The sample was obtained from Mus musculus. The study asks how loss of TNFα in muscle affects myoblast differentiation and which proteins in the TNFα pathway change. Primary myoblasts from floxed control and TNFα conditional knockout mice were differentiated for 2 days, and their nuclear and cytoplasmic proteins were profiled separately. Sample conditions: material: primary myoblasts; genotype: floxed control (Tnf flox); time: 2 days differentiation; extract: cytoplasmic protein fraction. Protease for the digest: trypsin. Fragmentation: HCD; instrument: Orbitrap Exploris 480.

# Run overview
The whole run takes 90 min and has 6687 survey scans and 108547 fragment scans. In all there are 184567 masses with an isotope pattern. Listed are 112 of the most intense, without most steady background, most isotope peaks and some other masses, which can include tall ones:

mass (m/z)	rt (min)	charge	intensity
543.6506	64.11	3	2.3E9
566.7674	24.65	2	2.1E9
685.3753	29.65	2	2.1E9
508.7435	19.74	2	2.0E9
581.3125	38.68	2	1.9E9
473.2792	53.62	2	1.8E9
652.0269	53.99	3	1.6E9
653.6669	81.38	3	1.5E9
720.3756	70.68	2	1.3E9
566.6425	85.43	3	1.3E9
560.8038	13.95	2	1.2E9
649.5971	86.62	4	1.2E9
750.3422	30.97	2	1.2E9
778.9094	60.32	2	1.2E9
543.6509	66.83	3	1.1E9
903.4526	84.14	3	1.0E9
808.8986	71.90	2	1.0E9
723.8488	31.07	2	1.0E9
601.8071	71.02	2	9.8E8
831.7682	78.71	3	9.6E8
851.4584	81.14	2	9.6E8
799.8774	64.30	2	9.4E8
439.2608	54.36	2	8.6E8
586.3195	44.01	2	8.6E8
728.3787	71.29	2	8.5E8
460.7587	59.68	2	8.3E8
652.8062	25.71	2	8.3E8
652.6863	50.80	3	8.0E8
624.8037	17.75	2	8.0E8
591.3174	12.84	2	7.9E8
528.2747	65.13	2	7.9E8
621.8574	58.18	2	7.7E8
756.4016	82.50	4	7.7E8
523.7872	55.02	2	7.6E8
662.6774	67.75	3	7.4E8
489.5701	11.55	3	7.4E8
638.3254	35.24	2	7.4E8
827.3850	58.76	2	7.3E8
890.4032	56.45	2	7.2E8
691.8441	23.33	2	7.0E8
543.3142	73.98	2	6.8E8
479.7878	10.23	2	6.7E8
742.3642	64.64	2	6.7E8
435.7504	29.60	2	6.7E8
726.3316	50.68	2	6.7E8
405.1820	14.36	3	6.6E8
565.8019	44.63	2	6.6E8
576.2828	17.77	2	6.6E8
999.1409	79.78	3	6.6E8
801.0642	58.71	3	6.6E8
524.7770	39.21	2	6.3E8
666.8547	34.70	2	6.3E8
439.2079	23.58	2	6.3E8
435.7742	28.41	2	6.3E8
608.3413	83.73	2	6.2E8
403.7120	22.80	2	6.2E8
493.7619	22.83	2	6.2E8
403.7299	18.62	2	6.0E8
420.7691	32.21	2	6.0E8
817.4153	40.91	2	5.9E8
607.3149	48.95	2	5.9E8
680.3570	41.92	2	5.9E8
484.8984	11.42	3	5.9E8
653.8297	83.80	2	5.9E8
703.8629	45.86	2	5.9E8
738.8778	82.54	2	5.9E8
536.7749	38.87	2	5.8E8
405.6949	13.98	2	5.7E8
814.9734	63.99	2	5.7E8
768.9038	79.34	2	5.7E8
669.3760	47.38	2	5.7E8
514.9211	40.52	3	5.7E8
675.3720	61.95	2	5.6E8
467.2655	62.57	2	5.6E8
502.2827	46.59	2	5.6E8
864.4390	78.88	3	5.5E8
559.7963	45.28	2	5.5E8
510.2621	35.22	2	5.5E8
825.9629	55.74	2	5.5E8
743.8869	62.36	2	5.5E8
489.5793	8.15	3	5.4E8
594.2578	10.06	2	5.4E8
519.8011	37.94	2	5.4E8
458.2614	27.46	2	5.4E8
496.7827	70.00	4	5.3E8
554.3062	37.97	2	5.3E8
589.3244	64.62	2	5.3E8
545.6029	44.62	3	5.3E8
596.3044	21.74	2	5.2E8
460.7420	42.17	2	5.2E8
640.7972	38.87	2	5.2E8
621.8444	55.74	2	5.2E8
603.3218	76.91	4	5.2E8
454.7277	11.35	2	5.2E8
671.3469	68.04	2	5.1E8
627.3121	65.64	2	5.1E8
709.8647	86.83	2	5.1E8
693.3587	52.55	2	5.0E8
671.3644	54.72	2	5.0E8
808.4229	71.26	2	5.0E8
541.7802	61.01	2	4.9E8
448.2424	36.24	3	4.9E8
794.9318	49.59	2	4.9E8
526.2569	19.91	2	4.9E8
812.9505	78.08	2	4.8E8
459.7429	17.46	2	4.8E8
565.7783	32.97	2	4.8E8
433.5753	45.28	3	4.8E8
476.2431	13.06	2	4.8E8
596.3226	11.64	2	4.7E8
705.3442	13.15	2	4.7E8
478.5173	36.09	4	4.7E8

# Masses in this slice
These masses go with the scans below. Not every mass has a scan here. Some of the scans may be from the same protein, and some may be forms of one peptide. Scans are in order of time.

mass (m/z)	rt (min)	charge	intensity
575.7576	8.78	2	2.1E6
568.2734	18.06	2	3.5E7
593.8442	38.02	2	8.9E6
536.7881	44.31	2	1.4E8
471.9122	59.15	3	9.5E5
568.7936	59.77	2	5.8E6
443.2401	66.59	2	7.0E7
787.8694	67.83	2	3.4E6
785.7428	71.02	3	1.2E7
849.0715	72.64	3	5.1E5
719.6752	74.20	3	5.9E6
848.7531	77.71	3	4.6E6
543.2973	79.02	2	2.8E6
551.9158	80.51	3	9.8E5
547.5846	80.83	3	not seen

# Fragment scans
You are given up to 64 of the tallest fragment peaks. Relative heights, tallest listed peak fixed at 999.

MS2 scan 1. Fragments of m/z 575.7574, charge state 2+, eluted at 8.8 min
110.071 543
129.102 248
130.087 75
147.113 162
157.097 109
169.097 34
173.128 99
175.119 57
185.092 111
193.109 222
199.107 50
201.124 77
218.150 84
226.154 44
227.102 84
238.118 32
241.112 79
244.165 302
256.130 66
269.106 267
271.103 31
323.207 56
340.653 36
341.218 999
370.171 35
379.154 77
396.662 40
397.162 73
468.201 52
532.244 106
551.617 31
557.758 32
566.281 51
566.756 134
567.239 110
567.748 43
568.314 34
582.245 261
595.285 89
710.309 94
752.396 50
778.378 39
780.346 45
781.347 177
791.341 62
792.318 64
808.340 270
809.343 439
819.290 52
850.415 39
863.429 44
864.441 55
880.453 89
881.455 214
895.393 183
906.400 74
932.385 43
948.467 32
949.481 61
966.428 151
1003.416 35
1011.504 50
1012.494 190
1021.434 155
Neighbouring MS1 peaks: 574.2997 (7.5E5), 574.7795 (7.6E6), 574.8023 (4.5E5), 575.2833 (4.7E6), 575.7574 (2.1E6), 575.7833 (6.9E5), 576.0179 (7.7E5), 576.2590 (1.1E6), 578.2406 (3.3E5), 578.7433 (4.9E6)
Labelled peaks:
- 157.10: a2+
- 175.12: y1+
- 185.09: b2+
- 238.12: b3-H2O+
- 256.13: b3+
- 370.17: b4+
- 532.24: y9++
- 566.76: parent-H2O++
- 595.29: y4+
- 710.31: y5+
- 781.35: y6+
- 895.39: y7+
- 966.43: y8+
Peptide: SPANADYQER [very likely]
Source protein: Isoform 2 of LIM domain-binding protein 3 (Ldb3, Q9JKS4-2) (or a close relative)

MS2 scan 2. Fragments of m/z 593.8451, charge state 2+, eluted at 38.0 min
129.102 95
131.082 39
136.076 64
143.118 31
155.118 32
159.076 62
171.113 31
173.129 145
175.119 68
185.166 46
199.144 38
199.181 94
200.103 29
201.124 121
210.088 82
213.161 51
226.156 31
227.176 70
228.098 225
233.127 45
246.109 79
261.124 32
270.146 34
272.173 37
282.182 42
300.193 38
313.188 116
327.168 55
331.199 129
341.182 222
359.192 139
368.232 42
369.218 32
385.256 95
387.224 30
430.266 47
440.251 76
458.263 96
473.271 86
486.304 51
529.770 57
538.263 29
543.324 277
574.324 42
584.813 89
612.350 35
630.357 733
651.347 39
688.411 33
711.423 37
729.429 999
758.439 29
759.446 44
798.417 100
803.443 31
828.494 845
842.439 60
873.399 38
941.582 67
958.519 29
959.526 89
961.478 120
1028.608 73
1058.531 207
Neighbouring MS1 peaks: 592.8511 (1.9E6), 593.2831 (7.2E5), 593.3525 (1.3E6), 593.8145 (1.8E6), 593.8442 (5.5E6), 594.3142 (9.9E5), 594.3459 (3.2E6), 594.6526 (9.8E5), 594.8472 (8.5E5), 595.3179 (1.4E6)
Labelled peaks:
- 131.08: a2+
- 159.08: b2+
- 173.13: int(SI-CO)
- 175.12: y1+
- 185.17: int(IV-CO)
- 199.14: int(VV)
- 201.12: int(SI)
- 213.16: int(IV)
- 228.10: b3-H2O+
- 246.11: b3+
- 282.18: int(SIV-H2O)
- 300.19: int(SIV)
- 331.20: a4+
- 341.18: b4-H2O+
- 359.19: b4+
- 368.23: y3-NH3+
- 385.26: y3+
- 387.22: int(SSIV)
- 430.27: a5+
- 440.25: b5-H2O+
- 458.26: b5+
- 486.30: y4+
- 543.32: y5+
- 612.35: y6-H2O+
- 630.36: y6+
- 711.42: y7-H2O+
- 729.43: y7+
- 828.49: y8+
- 941.58: y9+
- 1028.61: y10+
Peptide: ASSIVVSGTPIR [near certain]
Source protein: Fumarylacetoacetase (Fah, P35505)

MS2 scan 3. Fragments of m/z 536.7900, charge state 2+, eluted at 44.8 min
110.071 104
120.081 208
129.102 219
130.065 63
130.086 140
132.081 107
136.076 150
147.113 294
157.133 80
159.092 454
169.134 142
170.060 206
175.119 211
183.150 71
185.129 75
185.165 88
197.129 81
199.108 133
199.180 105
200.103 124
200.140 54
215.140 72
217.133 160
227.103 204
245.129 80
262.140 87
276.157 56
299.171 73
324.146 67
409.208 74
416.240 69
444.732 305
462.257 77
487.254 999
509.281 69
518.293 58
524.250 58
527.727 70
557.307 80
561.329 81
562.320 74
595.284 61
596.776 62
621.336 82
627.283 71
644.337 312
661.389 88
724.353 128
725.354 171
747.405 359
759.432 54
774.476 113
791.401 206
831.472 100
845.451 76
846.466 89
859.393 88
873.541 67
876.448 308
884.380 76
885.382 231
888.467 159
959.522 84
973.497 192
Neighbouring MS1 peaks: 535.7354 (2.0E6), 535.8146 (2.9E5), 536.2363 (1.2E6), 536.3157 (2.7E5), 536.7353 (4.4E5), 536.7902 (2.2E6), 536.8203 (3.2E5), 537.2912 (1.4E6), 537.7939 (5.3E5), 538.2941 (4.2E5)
Labelled peaks:
- 129.10: y1-H2O+
- 130.09: y1-NH3+
- 147.11: y1+
- 159.09: W immonium
- 169.13: a2+
- 197.13: b2+
- 462.26: y4+
- 487.25: y8++
- 561.33: y5+
- 627.28: int(PEWVD)
- 747.41: y6+
- 876.45: y7+
- 973.50: y8+
Peptide: VPEWVDTVK [near certain]
Source protein: Small ribosomal subunit protein eS19 (Rps19, Q9CZX8)

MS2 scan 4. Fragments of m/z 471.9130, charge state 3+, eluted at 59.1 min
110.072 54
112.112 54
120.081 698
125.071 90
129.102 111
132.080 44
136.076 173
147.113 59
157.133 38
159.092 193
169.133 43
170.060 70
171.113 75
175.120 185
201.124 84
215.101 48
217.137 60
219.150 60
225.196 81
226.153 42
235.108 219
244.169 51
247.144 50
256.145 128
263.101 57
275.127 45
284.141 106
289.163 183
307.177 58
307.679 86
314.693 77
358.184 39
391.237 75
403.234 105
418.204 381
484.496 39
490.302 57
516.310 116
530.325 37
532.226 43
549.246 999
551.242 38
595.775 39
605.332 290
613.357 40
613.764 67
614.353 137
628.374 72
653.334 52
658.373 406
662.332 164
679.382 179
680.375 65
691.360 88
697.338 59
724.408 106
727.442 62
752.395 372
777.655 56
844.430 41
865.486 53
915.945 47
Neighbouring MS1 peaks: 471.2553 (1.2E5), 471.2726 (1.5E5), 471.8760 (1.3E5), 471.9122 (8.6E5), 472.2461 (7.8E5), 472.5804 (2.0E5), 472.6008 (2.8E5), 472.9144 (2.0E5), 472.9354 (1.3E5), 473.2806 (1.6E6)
Labelled peaks:
- 120.08: F immonium
- 136.08: Y immonium
- 175.12: y1+
- 215.10: int(VD)
- 235.11: int(DF-CO)
- 263.10: int(DF)
- 275.13: y4++
- 289.16: y2+
- 391.24: b3+
- 418.20: y3+
- 490.30: b4+
- 532.23: y4-NH3+
- 549.25: y4+
- 605.33: b5+
- 662.33: y5+
- 724.41: a6+
- 752.40: b6+
- 865.49: b7+
Peptide: KYVVDFLMENR [near certain]
Source protein: Translation initiation factor eIF2B subunit gamma (Eif2b3, B1AUN2)

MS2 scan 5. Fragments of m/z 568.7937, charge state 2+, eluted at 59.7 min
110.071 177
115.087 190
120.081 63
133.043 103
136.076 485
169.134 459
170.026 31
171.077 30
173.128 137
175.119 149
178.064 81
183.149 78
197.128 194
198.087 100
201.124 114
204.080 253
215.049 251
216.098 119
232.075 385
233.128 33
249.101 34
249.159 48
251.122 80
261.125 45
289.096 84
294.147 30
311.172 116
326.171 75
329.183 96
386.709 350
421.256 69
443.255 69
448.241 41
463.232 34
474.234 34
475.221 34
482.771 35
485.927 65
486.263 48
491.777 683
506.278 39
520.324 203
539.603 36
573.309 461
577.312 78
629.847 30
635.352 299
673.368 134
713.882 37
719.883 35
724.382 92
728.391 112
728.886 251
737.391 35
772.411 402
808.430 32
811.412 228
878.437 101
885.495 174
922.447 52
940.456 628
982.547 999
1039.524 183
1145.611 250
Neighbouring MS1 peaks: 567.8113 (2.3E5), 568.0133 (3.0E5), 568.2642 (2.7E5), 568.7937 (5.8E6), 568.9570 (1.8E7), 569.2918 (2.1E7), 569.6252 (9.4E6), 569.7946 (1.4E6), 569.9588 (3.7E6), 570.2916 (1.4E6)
Labelled peaks:
- 120.08: F immonium
- 169.13: a2+
- 175.12: y1+
- 197.13: b2+
- 326.17: b3+
- 506.28: y4+
- 577.31: y5+
- 724.38: y6+
- 811.41: y7+
- 922.45: y8-H2O+
- 940.46: y8+
- 1039.52: y9+
Peptide: PVESFASMLR [near certain]
Source protein: Small ribosomal subunit protein bS1m (Mrps28, Q9CY16)

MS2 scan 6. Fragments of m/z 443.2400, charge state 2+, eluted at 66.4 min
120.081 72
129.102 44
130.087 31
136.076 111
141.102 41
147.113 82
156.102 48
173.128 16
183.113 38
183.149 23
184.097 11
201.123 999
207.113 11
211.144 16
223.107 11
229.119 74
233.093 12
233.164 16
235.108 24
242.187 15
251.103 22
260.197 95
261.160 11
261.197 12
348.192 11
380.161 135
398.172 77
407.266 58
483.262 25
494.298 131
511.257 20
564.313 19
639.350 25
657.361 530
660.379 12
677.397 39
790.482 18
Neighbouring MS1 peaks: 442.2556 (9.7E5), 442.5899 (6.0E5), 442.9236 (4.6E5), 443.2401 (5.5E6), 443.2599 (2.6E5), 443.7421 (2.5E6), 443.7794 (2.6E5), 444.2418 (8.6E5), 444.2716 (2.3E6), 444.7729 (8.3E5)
Labelled peaks:
- 120.08: F immonium
- 129.10: y1-H2O+
- 130.09: y1-NH3+
- 136.08: Y immonium
- 147.11: y1+
- 201.12: a2+
- 207.11: int(SF-CO)
- 223.11: int(YS-CO)
- 229.12: b2+
- 233.09: int(YS-H2O)
- 233.16: int(FI-CO)
- 235.11: int(SF)
- 242.19: y2-H2O+
- 251.10: int(YS)
- 260.20: y2+
- 261.16: int(FI)
- 348.19: int(SFI)
- 380.16: int(YSF-H2O)
- 398.17: int(YSF)
- 407.27: y3+
- 494.30: y4+
- 511.26: int(IYSF)
- 639.35: y5-H2O+
- 657.36: y5+
Peptide: DIYSFIK [toss-up] or DIYSFLK [toss-up]
Leucine and isoleucine cannot be told apart here.
Source protein: Translation initiation factor eIF2B subunit gamma (Eif2b3, B1AUN2)

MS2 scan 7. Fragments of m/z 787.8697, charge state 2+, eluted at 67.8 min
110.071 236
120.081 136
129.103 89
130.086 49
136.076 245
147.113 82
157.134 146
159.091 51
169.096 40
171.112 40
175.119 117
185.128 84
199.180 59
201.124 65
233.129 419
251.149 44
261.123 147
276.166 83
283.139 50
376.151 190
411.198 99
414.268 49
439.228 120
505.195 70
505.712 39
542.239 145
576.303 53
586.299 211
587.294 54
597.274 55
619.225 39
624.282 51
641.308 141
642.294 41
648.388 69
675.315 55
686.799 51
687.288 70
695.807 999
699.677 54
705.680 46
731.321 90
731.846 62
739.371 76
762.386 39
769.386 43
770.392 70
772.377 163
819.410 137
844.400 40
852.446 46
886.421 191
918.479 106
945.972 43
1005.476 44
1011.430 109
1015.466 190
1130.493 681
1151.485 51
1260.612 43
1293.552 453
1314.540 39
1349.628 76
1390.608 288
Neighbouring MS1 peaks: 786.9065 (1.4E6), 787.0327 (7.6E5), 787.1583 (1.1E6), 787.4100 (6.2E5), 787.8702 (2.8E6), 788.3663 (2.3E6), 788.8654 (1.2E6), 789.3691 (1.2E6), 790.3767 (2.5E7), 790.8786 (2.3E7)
Labelled peaks:
- 120.08: F immonium
- 136.08: Y immonium
- 157.13: a2+
- 159.09: W immonium
- 169.10: int(AP)
- 175.12: y1+
- 185.13: b2+
- 233.13: int(PY-CO)
- 261.12: int(PY)
- 276.17: y2+
- 376.15: int(PYD)
- 439.23: y3+
- 505.20: int(PYDE)
- 586.30: y4+
- 686.80: y10-H2O++
- 687.29: y10-NH3++
- 695.81: y10++
- 731.32: y11++
- 772.38: y5+
- 886.42: y6+
- 1015.47: y7+
- 1130.49: y8+
- 1293.55: y9+
- 1390.61: y10+
Peptide: LAPYDENWFYTR [near certain]
Source protein: Small ribosomal subunit protein eS19 (Rps19, Q9CZX8)

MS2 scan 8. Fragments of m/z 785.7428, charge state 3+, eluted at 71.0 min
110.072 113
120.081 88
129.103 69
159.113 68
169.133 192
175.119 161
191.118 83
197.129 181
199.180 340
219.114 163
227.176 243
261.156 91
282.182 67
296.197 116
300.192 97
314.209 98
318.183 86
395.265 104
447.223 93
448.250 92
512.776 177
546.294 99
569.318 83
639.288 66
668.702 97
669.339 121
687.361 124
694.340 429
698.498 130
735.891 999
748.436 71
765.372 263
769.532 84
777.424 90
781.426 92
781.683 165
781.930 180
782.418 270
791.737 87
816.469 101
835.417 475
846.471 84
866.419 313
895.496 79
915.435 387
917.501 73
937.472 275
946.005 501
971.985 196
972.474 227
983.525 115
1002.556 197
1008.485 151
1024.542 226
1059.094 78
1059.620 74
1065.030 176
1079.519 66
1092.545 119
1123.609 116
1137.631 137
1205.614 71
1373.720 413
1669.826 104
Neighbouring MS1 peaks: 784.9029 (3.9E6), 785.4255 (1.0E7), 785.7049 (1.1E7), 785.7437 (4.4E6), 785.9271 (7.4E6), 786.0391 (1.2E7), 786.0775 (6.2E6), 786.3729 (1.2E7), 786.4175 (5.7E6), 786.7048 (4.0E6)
Labelled peaks:
- 110.07: H immonium
- 129.10: y1-H2O+
- 199.18: a2+
- 227.18: b2+
- 261.16: y2+
- 282.18: int(LSV-H2O)
- 296.20: b3-H2O+
- 300.19: int(LSV)
- 314.21: b3+
- 395.27: b4-H2O+
- 835.42: y15++
- 846.47: y8+
- 915.44: y16++
- 971.99: y17++
- 983.53: y9+
- 1065.03: y19++
- 1669.83: y15+
Peptide: LLSVLC[Carbamidomethyl]PEESMIHSSAQIVNK [very likely]
Source protein: Translation initiation factor eIF2B subunit gamma (Eif2b3, B1AUN2)
Looks chimeric with: AFVEVNEEGTEAAAATAGMMTVR, 3+, precursor 785.71. Ions: y1+ 175.12, b2+ 219.11, b3+ 318.18, b4+ 447.22, b5+ 546.29, y6+ 694.34, y7+ 765.37, y8+ 866.42

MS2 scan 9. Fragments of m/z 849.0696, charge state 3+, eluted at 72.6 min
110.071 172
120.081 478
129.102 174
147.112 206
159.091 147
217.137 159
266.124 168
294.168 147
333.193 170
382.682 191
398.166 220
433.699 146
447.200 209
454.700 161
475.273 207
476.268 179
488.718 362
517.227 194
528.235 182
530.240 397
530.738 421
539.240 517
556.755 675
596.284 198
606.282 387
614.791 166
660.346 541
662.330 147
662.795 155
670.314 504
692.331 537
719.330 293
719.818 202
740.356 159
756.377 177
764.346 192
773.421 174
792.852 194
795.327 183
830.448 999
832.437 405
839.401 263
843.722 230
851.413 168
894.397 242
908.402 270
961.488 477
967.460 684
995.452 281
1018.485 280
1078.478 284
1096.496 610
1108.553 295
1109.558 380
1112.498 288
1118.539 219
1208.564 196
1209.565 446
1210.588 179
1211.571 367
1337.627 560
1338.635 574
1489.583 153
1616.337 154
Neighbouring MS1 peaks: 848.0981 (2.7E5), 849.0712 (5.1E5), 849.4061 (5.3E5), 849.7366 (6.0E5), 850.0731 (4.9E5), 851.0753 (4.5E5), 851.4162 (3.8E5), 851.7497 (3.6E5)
Labelled peaks:
- 110.07: H immonium
- 120.08: F immonium
- 129.10: y1-H2O+
- 147.11: y1+
- 159.09: W immonium
- 266.12: b2+
- 333.19: y2+
- 382.68: b6++
- 447.20: b7++
- 475.27: y4+
- 488.72: b8-H2O++
- 539.24: b9-H2O++
- 596.28: b10-NH3++
- 660.35: y6+
- 719.33: b12++
- 764.35: b6+
- 773.42: y7+
- 792.85: b13++
- 830.45: y8+
- 961.49: y9+
- 1108.55: y10+
- 1109.56: y10+ isotope
- 1208.56: b10+
- 1337.63: y12+
- 1338.64: y12+ isotope
Peptide: HQHVFDETTLN[Deamidated]NFMGLGQAAWK [toss-up] or HQHVFDETTLNN[Deamidated]FMGLGQAAWK [toss-up]
Localization is not certain.
Source protein: Fumarylacetoacetase (Fah, P35505)

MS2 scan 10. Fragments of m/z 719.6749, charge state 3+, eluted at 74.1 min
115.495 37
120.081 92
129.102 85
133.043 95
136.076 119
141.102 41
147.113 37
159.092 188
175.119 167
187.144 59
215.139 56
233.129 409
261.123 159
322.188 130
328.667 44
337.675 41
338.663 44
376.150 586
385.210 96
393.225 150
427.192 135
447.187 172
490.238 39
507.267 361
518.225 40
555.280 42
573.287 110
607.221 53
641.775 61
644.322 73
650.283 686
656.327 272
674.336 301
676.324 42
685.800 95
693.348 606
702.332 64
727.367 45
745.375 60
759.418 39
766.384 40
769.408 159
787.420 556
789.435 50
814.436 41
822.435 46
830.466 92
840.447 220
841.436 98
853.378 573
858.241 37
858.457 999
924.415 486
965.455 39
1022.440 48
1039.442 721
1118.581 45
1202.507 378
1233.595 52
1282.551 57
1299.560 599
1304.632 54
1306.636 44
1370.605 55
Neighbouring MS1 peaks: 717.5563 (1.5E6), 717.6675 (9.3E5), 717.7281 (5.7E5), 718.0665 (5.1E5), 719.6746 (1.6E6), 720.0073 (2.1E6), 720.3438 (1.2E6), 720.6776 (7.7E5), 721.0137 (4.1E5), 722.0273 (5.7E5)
Labelled peaks:
- 120.08: F immonium
- 133.04: C(cam) immonium
- 136.08: Y immonium
- 159.09: W immonium
- 175.12: y1+
- 187.14: int(TL-CO)
- 215.14: int(TL)
- 233.13: int(PY-CO)
- 261.12: int(PY)
- 322.19: y2+
- 328.67: b6-H2O++
- 337.68: b6++
- 338.66: y5-NH3++
- 376.15: int(PYD)
- 385.21: b7-H2O++
- 393.23: y3+
- 427.19: y6++
- 447.19: int(APYD)
- 490.24: y4-NH3+
- 507.27: y4+
- 555.28: b5-H2O+
- 573.29: b5+
- 607.22: int(PYDAC[Carbamidomethyl])
- 641.78: y10-NH3++
- 650.28: y10++
- 656.33: b6-H2O+
- 674.34: b6+
- 676.32: y5-NH3+
- 685.80: y11++
- 693.35: y5+
- 769.41: b7-H2O+
- 787.42: b7+
- 830.47: a8+
- 840.45: b8-H2O+
- 841.44: b8-NH3+
- 853.38: y6+
- 858.46: b8+
- 924.42: y7+
- 1039.44: y8+
- 1118.58: b10+
- 1202.51: y9+
- 1233.60: b11+
- 1299.56: y10+
- 1304.63: b12+
- 1370.61: y11+
Peptide: KDDTLTLAPYDAC[Carbamidomethyl]WNAFR [near certain]
Source protein: Translation initiation factor eIF2B subunit gamma (Eif2b3, B1AUN2)

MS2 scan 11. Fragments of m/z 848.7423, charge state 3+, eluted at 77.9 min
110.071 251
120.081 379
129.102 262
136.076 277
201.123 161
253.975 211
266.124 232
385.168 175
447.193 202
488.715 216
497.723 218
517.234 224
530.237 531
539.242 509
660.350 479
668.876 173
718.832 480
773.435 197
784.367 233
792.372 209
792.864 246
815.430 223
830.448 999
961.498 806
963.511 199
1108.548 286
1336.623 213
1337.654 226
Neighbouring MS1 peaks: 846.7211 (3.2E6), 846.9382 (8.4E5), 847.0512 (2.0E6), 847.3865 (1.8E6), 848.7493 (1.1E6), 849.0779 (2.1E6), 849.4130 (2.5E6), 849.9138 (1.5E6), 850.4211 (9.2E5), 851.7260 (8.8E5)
Labelled peaks:
- 110.07: H immonium
- 120.08: F immonium
- 129.10: y1-H2O+
- 266.12: b2+
- 385.17: b3-H2O+
- 447.19: b7++
- 488.72: b8-H2O++
- 497.72: b8++
- 539.24: b9-H2O++
- 660.35: y6+
- 718.83: b12++
- 773.44: y7+
- 792.37: b13++
- 830.45: y8+
- 961.50: y9+
- 1108.55: y10+
- 1336.62: y12+
Peptide: HQHVFDETTLNNFMGLGQAAWK [very likely]
Source protein: Fumarylacetoacetase (Fah, P35505)

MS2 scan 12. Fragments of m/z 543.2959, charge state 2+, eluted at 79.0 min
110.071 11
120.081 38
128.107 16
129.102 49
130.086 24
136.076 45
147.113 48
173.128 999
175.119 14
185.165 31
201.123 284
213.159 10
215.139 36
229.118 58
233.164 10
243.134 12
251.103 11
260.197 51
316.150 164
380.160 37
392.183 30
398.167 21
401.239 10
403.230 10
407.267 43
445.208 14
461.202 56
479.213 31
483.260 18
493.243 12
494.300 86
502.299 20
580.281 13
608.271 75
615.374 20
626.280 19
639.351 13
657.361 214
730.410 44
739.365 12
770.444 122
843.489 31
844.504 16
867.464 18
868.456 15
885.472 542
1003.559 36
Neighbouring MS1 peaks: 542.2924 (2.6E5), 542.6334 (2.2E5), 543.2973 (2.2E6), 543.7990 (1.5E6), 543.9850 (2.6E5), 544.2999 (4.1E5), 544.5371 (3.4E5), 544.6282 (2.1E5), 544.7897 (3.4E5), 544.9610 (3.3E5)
Labelled peaks:
- 120.08: F immonium
- 129.10: y1-H2O+
- 130.09: y1-NH3+
- 136.08: Y immonium
- 147.11: y1+
- 173.13: a2+
- 201.12: b2+
- 229.12: int(LD)
- 251.10: int(YS)
- 260.20: y2+
- 316.15: b3+
- 392.18: int(DIY)
- 407.27: y3+
- 479.21: int(DIYS)
- 494.30: y4+
- 639.35: y5-H2O+
- 657.36: y5+
- 770.44: y6+
- 867.46: y7-H2O+
- 885.47: y7+
Peptide: SLDIYSFIK [near certain]
Source protein: Translation initiation factor eIF2B subunit gamma (Eif2b3, B1AUN2)

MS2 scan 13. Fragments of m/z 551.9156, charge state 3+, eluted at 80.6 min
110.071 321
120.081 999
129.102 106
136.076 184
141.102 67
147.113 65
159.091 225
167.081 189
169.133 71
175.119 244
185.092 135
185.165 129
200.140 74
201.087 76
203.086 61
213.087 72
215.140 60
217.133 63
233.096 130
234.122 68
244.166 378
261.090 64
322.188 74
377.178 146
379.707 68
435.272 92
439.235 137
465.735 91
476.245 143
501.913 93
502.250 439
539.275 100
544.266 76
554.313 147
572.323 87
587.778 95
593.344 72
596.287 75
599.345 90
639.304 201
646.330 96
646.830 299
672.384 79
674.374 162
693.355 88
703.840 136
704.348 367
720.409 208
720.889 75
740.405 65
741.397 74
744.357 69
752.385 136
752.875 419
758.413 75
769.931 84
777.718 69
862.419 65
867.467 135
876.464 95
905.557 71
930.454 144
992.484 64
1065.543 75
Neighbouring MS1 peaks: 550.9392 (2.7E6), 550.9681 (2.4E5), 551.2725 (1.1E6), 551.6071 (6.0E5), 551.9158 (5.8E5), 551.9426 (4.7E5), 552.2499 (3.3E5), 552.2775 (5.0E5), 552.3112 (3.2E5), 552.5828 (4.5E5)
Labelled peaks:
- 110.07: H immonium
- 120.08: F immonium
- 159.09: W immonium
- 175.12: y1+
- 233.10: a2+
- 261.09: b2+
- 322.19: y2+
- 379.71: y5++
- 435.27: y3+
- 465.74: y7++
- 539.28: y8++
- 572.32: y4+
- 587.78: y9-NH3++
- 596.29: y9++
- 741.40: y5-NH3+
- 758.41: y5+
- 930.45: y7+
Peptide: EMAMNFGDWHLFR [near certain]
Source protein: Kinase D-interacting substrate of 220 kDa (Kidins220, E9Q9B7)

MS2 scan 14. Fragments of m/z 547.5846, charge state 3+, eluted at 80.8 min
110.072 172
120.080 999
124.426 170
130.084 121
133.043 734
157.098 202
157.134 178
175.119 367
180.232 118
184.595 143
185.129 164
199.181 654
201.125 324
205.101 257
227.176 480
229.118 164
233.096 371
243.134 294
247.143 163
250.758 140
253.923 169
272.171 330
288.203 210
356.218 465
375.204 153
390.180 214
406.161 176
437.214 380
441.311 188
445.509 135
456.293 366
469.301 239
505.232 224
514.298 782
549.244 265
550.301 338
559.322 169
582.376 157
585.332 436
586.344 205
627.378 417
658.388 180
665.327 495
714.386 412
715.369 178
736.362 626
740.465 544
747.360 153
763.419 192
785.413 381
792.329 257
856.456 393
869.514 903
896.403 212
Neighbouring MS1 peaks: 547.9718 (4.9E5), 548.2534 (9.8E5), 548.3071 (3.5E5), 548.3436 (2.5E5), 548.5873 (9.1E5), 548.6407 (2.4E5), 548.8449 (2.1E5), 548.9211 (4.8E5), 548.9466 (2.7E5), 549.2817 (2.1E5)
Labelled peaks: no ion series assigned
Peptide: unassigned
Part of the spectrum fits: LAFLNVQAAEEALPR, 3+, precursor 547.97. Ions: y1+ 175.12, b2+ 185.13, y2+ 272.17, y4+ 456.29, b5+ 559.32, y5+ 585.33, b6+ 658.39, y7+ 785.41, y8+ 856.46

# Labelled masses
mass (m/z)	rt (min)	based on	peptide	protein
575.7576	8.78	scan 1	SPANADYQER	Ldb3 (or a close relative)
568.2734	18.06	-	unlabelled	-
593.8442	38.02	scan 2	ASSIVVSGTPIR	Fah
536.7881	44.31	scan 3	VPEWVDTVK	Rps19
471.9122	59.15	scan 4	KYVVDFLMENR	Eif2b3
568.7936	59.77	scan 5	PVESFASMLR	Mrps28
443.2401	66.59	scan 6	DIYSFIK (I or L uncertain)	Eif2b3
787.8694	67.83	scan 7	LAPYDENWFYTR	Rps19
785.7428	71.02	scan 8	LLSVLC[Carbamidomethyl]PEESMIHSSAQIVNK	Eif2b3
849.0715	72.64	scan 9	HQHVFDETTLN[Deamidated]NFMGLGQAAWK (site uncertain)	Fah
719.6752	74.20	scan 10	KDDTLTLAPYDAC[Carbamidomethyl]WNAFR	Eif2b3
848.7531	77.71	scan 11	HQHVFDETTLNNFMGLGQAAWK	Fah
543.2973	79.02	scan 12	SLDIYSFIK	Eif2b3
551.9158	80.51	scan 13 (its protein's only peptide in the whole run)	EMAMNFGDWHLFR	Kidins220 (rests on one peptide)
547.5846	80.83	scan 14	unlabelled	-

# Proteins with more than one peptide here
- Scans 2, 9 and 11: 2 peptides of Fumarylacetoacetase (Fah, P35505). These scans cover residues 58-79 and 163-174 of its 419 residues.
- Scans 3 and 7: 2 peptides of Small ribosomal subunit protein eS19 (Rps19, Q9CZX8). These scans cover residues 30-38 and 45-56 of its 145 residues.
- Scans 4, 6, 8, 10 and 12: 5 peptides of Translation initiation factor eIF2B subunit gamma (Eif2b3, B1AUN2). These scans cover residues 209-219, 260-286 and 329-349 of its 452 residues.